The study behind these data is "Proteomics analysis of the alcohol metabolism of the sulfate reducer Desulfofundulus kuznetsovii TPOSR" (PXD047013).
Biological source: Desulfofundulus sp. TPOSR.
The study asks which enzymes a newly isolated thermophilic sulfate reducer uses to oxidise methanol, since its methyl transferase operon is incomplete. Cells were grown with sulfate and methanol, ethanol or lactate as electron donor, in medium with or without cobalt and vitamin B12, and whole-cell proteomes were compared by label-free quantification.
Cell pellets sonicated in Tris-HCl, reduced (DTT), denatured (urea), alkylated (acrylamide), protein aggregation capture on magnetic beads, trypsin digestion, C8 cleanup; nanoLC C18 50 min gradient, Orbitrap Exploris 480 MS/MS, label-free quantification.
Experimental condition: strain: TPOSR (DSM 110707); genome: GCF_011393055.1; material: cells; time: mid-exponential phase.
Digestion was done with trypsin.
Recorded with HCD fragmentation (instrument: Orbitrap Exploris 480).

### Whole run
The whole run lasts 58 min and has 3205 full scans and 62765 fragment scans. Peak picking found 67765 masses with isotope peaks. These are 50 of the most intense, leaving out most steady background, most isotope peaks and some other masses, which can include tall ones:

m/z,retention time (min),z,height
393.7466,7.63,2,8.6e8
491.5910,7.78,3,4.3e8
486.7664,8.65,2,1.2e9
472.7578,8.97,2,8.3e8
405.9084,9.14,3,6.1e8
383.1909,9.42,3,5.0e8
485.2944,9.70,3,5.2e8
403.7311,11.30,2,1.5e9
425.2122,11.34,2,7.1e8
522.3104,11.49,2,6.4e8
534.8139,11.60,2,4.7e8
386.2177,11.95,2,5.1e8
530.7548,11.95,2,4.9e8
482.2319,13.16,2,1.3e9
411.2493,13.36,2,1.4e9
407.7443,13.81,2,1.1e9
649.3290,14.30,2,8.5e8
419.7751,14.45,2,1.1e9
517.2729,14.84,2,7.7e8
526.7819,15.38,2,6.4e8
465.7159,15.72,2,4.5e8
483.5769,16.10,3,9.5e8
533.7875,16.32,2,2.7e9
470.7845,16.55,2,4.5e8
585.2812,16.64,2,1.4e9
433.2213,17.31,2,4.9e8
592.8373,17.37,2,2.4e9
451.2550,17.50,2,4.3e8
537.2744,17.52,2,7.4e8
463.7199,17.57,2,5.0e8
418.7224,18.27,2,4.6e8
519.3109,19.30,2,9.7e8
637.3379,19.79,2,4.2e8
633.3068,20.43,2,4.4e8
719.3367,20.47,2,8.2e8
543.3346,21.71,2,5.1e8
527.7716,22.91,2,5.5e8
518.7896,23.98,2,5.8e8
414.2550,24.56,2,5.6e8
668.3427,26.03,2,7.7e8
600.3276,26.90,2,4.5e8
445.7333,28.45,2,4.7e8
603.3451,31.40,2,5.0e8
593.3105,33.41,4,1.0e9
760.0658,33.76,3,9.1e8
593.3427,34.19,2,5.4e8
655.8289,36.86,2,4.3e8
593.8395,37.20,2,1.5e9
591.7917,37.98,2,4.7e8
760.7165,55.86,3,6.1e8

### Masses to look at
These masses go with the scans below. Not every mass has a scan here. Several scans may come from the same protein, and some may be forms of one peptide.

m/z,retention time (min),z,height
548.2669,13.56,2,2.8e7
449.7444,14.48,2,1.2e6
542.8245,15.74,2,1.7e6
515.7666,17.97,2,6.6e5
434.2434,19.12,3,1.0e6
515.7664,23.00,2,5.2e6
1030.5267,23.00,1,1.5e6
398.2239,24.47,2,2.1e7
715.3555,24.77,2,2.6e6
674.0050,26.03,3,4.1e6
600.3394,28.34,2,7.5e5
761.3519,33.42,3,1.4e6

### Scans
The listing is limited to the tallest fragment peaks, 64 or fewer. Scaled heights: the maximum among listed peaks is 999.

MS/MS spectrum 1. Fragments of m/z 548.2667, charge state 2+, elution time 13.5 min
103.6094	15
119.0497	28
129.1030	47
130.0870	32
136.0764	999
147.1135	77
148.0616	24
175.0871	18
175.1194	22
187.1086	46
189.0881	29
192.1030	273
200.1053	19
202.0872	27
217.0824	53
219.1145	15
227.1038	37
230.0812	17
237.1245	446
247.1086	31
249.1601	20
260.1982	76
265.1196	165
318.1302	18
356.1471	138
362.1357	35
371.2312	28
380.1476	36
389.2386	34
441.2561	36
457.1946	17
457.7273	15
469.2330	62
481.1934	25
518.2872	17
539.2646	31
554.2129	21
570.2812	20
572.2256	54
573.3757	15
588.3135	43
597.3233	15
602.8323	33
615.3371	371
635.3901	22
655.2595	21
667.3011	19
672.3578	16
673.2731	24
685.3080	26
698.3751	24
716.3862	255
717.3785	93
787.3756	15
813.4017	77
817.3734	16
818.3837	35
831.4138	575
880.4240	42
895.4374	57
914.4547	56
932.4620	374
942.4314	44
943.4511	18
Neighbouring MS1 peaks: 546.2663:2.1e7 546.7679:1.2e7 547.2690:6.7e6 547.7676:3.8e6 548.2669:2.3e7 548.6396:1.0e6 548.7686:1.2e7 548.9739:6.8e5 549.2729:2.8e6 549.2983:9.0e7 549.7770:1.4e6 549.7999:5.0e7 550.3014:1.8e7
Best candidate: YTDTPEEIK (high, 99%)
Peak assignments: [(147.1135, "y1"), (260.1982, "y2"), (389.2386, "y3"), (518.2872, "y4"), (615.3371, "y5"), (716.3862, "y6"), (831.4138, "y7"), (932.4620, "y8"), (265.1196, "b2"), (380.1476, "b3"), (481.1934, "b4"), (129.1030, "y1-H2O"), (130.0870, "y1-NH3"), (371.2312, "y3-H2O"), (597.3233, "y5-H2O"), (698.3751, "y6-H2O"), (813.4017, "y7-H2O"), (914.4547, "y8-H2O"), (457.7273, "y8-H2O++"), (247.1086, "b2-H2O"), (362.1357, "b3-H2O"), (237.1245, "a2"), (539.2646, "parent-H2O++"), (189.0881, "internal-TD-CO"), (217.0824, "internal-TD"), (227.1038, "internal-PE"), (318.1302, "internal-TDT"), (356.1471, "internal-PEE"), (457.1946, "internal-TPEE"), (469.2330, "internal-PEEI"), (136.0764, "imm Y")]

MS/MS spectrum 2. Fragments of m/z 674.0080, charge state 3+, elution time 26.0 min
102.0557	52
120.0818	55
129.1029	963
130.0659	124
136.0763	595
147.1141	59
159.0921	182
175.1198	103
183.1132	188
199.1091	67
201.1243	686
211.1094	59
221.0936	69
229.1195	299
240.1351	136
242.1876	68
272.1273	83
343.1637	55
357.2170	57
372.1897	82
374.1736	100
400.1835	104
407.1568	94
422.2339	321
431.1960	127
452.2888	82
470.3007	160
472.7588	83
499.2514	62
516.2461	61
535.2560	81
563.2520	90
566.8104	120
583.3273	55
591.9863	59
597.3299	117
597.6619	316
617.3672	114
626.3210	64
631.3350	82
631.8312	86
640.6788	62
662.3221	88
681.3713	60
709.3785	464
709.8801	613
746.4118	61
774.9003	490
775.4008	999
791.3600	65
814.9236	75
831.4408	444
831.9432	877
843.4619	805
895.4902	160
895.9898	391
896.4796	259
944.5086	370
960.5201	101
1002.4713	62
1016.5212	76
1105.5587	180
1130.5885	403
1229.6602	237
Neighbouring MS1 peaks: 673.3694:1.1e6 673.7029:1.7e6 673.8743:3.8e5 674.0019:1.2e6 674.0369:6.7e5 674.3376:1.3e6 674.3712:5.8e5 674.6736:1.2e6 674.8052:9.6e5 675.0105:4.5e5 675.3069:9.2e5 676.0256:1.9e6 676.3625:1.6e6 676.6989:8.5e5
Best candidate: EVYGADGVVWTPEAEAKAK (high, 99%)
Peak assignments: [(147.1141, "y1"), (617.3672, "y6"), (746.4118, "y7"), (843.4619, "y8"), (422.2339, "y8++"), (944.5086, "y9"), (472.7588, "y9++"), (1130.5885, "y10"), (1229.6602, "y11"), (814.9236, "y16++"), (229.1195, "b2"), (791.3600, "b8"), (129.1029, "y1-H2O"), (211.1094, "b2-H2O"), (374.1736, "b3-H2O"), (431.1960, "b4-H2O"), (102.0557, "a1"), (201.1243, "a2"), (272.1273, "internal-DGV"), (343.1637, "internal-ADGV"), (407.1568, "internal-YGAD"), (626.3210, "internal-PEAEAK"), (136.0763, "imm Y"), (159.0921, "imm W")]

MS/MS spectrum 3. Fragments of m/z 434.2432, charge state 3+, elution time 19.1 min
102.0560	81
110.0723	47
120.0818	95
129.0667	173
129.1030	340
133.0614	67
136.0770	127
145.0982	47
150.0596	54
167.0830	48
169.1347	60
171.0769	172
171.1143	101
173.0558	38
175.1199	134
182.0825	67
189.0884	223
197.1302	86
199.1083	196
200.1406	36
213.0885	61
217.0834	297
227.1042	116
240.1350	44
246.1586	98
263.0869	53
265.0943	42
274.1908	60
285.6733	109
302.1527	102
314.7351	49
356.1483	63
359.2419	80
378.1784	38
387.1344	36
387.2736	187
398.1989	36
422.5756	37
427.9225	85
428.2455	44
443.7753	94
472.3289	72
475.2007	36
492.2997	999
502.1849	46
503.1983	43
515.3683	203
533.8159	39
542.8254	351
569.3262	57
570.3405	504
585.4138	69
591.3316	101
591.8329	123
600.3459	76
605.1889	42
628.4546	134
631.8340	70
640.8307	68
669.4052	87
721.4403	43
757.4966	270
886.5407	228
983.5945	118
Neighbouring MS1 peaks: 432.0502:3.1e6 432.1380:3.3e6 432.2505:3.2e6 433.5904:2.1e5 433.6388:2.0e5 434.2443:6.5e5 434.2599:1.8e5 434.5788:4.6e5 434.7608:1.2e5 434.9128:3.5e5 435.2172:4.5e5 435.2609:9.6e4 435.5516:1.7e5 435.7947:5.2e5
Best candidate: TDTPEEIKLVR (high, 99%)
Peak assignments: [(175.1199, "y1"), (274.1908, "y2"), (387.2736, "y3"), (515.3683, "y4"), (628.4546, "y5"), (757.4966, "y6"), (886.5407, "y7"), (443.7753, "y7++"), (983.5945, "y8"), (492.2997, "y8++"), (542.8254, "y9++"), (217.0834, "b2"), (533.8159, "y9-H2O++"), (591.3316, "y10-H2O++"), (189.0884, "a2"), (428.2455, "parent-H2O+++"), (171.1143, "internal-TP-CO"), (199.1083, "internal-TP"), (227.1042, "internal-PE"), (356.1483, "internal-PEE"), (102.0560, "imm E"), (591.8329, "y10-H2O++ isotope")]

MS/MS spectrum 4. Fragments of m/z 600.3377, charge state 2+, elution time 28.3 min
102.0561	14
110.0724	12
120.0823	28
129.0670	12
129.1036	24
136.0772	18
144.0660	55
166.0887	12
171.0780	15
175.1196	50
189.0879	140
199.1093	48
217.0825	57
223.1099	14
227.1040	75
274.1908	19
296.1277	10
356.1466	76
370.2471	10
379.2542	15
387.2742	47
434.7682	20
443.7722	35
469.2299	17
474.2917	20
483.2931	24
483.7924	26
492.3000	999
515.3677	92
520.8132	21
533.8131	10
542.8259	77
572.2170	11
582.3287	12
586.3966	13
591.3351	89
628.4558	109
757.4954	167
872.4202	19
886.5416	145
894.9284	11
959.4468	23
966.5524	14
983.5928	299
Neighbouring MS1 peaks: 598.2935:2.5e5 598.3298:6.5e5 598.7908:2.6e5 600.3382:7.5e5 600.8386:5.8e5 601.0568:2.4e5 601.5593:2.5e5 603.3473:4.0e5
Against scan 3, this peptide measures about 101.05 Da lighter. The peaks in common include scan 3's y4, y5, y6, y7, y7++, y8, y8++ and y9++.
Best candidate: DTPEEIKLVR (high, 99%)
Peak assignments: [(175.1196, "y1"), (274.1908, "y2"), (387.2742, "y3"), (515.3677, "y4"), (628.4558, "y5"), (757.4954, "y6"), (379.2542, "y6++"), (886.5416, "y7"), (443.7722, "y7++"), (983.5928, "y8"), (492.3000, "y8++"), (542.8259, "y9++"), (217.0825, "b2"), (572.2170, "b5"), (370.2471, "y3-NH3"), (434.7682, "y7-H2O++"), (966.5524, "y8-NH3"), (483.2931, "y8-H2O++"), (483.7924, "y8-NH3++"), (533.8131, "y9-H2O++"), (296.1277, "b3-H2O"), (189.0879, "a2"), (591.3351, "parent-H2O++"), (199.1093, "internal-TP"), (227.1040, "internal-PE"), (356.1466, "internal-PEE"), (469.2299, "internal-PEEI"), (102.0561, "imm E")]

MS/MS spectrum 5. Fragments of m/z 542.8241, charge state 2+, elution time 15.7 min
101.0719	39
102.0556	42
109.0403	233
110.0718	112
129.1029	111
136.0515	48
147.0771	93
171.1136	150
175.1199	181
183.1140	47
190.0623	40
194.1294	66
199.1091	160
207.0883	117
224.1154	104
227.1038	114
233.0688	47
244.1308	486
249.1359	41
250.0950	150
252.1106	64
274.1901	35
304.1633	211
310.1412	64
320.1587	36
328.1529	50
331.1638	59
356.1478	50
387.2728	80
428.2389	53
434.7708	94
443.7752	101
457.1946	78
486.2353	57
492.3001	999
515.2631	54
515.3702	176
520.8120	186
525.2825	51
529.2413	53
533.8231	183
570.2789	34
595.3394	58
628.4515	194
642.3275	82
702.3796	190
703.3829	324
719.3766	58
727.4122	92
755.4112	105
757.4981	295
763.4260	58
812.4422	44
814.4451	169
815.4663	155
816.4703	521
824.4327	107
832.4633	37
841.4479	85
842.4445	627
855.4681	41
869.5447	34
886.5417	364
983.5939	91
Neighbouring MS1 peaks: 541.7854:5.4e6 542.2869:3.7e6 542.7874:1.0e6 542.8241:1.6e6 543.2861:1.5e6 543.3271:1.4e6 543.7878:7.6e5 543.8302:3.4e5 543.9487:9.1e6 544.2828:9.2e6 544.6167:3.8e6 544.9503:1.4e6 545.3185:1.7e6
Relative to scan 4, the neutral mass is about 115.03 Da lighter. Recurring here: that scan's y3, y4, y5, y6, y7, y7++, y8 and y8++. Moved by the same mass: that scan's b5 to 457.1946 (b4 here).
Best candidate: TPEEIKLVR (high, 99%)
Peak assignments: [(175.1199, "y1"), (274.1901, "y2"), (387.2728, "y3"), (515.3702, "y4"), (628.4515, "y5"), (757.4981, "y6"), (886.5417, "y7"), (443.7752, "y7++"), (983.5939, "y8"), (492.3001, "y8++"), (199.1091, "b2"), (328.1529, "b3"), (457.1946, "b4"), (570.2789, "b5"), (434.7708, "y7-H2O++"), (310.1412, "b3-H2O"), (171.1136, "a2"), (533.8231, "parent-H2O++"), (356.1478, "internal-PEE"), (102.0556, "imm E")]

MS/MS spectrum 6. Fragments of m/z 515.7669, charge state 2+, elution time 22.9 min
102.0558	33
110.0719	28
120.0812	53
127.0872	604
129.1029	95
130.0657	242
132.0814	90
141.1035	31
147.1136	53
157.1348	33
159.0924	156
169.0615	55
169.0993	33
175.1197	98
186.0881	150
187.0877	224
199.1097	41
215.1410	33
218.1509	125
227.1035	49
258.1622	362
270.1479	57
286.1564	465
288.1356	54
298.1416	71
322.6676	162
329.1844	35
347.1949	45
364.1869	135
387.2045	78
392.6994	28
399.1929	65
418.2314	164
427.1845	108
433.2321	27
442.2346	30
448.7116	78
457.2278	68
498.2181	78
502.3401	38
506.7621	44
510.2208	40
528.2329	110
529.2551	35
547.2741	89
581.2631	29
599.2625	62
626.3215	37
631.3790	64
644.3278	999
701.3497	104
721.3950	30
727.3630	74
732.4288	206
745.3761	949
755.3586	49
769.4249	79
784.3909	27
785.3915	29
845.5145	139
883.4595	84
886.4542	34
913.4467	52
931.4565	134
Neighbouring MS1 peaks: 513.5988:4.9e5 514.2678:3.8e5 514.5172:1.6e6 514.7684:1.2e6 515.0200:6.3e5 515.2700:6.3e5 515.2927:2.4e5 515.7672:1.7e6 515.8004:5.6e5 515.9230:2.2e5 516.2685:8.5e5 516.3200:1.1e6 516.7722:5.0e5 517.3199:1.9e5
Best candidate: VWTPEAEAK (high, 99%)
Peak assignments: [(147.1136, "y1"), (218.1509, "y2"), (347.1949, "y3"), (418.2314, "y4"), (547.2741, "y5"), (644.3278, "y6"), (322.6676, "y6++"), (745.3761, "y7"), (931.4565, "y8"), (286.1564, "b2"), (387.2045, "b3"), (129.1029, "y1-H2O"), (329.1844, "y3-H2O"), (626.3215, "y6-H2O"), (727.3630, "y7-H2O"), (364.1869, "y7-H2O++"), (913.4467, "y8-H2O"), (457.2278, "y8-H2O++"), (258.1622, "a2"), (506.7621, "parent-H2O++"), (199.1097, "internal-TP"), (227.1035, "internal-PE"), (288.1356, "internal-WT"), (298.1416, "internal-PEA"), (427.1845, "internal-PEAE"), (498.2181, "internal-PEAEA"), (102.0558, "imm E"), (159.0924, "imm W")]

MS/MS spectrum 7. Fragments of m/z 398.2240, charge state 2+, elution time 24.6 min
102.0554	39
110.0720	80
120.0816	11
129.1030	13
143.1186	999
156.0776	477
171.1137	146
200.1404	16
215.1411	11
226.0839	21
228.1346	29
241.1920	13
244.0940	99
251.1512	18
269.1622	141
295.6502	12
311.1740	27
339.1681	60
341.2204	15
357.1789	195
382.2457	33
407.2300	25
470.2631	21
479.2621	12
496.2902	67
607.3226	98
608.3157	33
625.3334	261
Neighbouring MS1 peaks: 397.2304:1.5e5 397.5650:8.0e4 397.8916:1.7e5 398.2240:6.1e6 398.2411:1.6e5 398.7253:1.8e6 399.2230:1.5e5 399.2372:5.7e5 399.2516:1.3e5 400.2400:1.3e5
Best candidate: GIENLIH (high, 99%)
Peak assignments: [(156.0776, "y1"), (269.1622, "y2"), (382.2457, "y3"), (496.2902, "y4"), (625.3334, "y5"), (171.1137, "b2"), (251.1512, "y2-H2O"), (479.2621, "y4-NH3"), (607.3226, "y5-H2O"), (143.1186, "a2"), (200.1404, "internal-NL-CO"), (226.0839, "internal-EN-H2O"), (228.1346, "internal-NL"), (244.0940, "internal-EN"), (339.1681, "internal-IEN-H2O"), (341.2204, "internal-NLI"), (357.1789, "internal-IEN"), (470.2631, "internal-IENL"), (102.0554, "imm E"), (110.0720, "imm H")]

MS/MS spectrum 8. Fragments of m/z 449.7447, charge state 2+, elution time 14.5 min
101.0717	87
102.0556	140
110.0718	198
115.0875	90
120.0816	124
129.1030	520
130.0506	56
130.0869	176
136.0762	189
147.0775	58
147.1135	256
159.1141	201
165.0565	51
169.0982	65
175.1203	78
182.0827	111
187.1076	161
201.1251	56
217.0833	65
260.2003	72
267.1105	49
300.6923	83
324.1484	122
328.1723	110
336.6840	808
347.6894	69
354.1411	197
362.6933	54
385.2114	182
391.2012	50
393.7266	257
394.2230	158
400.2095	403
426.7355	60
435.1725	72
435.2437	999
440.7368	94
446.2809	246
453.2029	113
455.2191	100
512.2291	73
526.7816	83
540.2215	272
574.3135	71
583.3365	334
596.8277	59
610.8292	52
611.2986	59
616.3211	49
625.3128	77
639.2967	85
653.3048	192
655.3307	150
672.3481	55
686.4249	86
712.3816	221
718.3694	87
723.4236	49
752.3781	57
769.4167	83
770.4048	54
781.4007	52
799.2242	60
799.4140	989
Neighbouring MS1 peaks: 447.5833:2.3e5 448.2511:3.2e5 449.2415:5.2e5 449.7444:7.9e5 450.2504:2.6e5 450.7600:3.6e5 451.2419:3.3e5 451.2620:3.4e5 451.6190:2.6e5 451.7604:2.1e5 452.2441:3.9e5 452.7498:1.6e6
Best candidate: VSEHWLK (high, 99%)
Peak assignments: [(147.1135, "y1"), (260.2003, "y2"), (446.2809, "y3"), (583.3365, "y4"), (712.3816, "y5"), (799.4140, "y6"), (400.2095, "y6++"), (187.1076, "b2"), (453.2029, "b4"), (639.2967, "b5"), (752.3781, "b6"), (129.1030, "y1-H2O"), (130.0869, "y1-NH3"), (347.6894, "y5-H2O++"), (781.4007, "y6-H2O"), (391.2012, "y6-H2O++"), (169.0982, "b2-H2O"), (159.1141, "a2"), (611.2986, "a5"), (440.7368, "parent-H2O++"), (354.1411, "internal-SEH"), (540.2215, "internal-SEHW"), (102.0556, "imm E"), (110.0718, "imm H")]

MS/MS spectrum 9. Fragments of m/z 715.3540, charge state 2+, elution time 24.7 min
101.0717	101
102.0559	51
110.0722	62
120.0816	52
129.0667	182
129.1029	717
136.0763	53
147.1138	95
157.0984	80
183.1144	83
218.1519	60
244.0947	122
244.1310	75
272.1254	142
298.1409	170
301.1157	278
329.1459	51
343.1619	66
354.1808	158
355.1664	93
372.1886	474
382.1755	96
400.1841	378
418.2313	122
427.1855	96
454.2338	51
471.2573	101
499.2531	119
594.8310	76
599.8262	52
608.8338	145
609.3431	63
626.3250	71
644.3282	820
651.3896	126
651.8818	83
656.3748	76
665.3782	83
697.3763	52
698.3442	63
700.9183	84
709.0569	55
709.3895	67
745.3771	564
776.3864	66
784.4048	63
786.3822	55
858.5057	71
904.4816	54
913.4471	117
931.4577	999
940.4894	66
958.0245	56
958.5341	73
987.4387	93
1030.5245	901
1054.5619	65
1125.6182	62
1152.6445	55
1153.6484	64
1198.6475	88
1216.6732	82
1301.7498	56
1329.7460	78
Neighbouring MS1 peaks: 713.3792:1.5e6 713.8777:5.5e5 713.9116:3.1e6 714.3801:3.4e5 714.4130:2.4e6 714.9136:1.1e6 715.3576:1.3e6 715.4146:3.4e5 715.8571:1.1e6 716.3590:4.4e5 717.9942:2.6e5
Against scan 6, the neutral mass is about 399.17 Da heavier. Shared peaks include scan 6's y1, y2, y4, y6, y7 and y8. Shifted by that mass: scan 6's b3 to 786.3822 (b8 here).
Best candidate: GADGVVWTPEAEAK (high, 99%)
Peak assignments: [(147.1138, "y1"), (218.1519, "y2"), (418.2313, "y4"), (644.3282, "y6"), (745.3771, "y7"), (931.4577, "y8"), (1030.5245, "y9"), (129.0667, "b2"), (244.0947, "b3"), (301.1157, "b4"), (400.1841, "b5"), (499.2531, "b6"), (786.3822, "b8"), (129.1029, "y1-H2O"), (913.4471, "y8-H2O"), (382.1755, "b5-H2O"), (101.0717, "a2"), (372.1886, "a5"), (471.2573, "a6"), (157.0984, "internal-GV"), (272.1254, "internal-DGV"), (298.1409, "internal-PEA"), (343.1619, "internal-ADGV"), (427.1855, "internal-PEAE"), (102.0559, "imm E")]

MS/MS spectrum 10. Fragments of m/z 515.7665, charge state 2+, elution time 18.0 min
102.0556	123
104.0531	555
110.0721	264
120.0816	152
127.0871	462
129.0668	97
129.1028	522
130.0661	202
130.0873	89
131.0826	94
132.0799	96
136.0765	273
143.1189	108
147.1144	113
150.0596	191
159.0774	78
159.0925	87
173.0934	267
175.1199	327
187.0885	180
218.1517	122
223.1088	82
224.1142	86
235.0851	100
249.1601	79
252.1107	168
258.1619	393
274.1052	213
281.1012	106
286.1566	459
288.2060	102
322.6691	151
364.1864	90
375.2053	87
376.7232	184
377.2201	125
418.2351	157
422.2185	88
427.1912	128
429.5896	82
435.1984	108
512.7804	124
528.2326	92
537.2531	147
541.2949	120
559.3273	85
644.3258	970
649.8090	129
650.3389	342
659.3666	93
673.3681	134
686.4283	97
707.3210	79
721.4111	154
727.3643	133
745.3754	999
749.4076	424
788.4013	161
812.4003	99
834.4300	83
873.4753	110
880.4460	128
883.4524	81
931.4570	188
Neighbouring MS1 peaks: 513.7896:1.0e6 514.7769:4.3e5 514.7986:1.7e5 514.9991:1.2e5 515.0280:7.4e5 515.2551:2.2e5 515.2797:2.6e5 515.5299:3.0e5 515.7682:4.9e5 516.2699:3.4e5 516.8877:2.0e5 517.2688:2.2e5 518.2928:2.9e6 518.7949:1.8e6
Same precursor as scan 6, but 5 min earlier. Shared peaks include scan 6's b2, y1, y2, y4, y6, y6++, y7 and y8.
Best candidate: VWTPEAEAK (high, 99%)
Peak assignments: [(147.1144, "y1"), (218.1517, "y2"), (418.2351, "y4"), (644.3258, "y6"), (322.6691, "y6++"), (745.3754, "y7"), (931.4570, "y8"), (286.1566, "b2"), (129.1028, "y1-H2O"), (130.0873, "y1-NH3"), (727.3643, "y7-H2O"), (364.1864, "y7-H2O++"), (258.1619, "a2"), (102.0556, "imm E"), (159.0925, "imm W")]

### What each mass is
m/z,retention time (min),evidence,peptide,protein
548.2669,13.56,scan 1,YTDTPEEIK,fhs
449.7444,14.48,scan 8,VSEHWLK,fhs
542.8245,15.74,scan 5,TPEEIKLVR,fhs
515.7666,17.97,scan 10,VWTPEAEAK,fhs
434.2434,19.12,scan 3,TDTPEEIKLVR,fhs
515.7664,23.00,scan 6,VWTPEAEAK,fhs
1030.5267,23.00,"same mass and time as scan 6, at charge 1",VWTPEAEAK,fhs
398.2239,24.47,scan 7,GIENLIH,fhs
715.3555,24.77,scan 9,GADGVVWTPEAEAK,fhs
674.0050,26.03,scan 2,EVYGADGVVWTPEAEAKAK,fhs
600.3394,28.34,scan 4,DTPEEIKLVR,fhs
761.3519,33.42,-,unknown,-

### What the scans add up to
- Scans 1, 2, 3, 4, 5, 6, 7, 8, 9 and 10: 9 peptides of Formate--tetrahydrofolate ligase (fhs, A0A1M6DXT7, Desulfofundulus thermosubterraneus). These scans cover residues 385-391, 411-422, 434-440 and 482-500 of its 586 residues.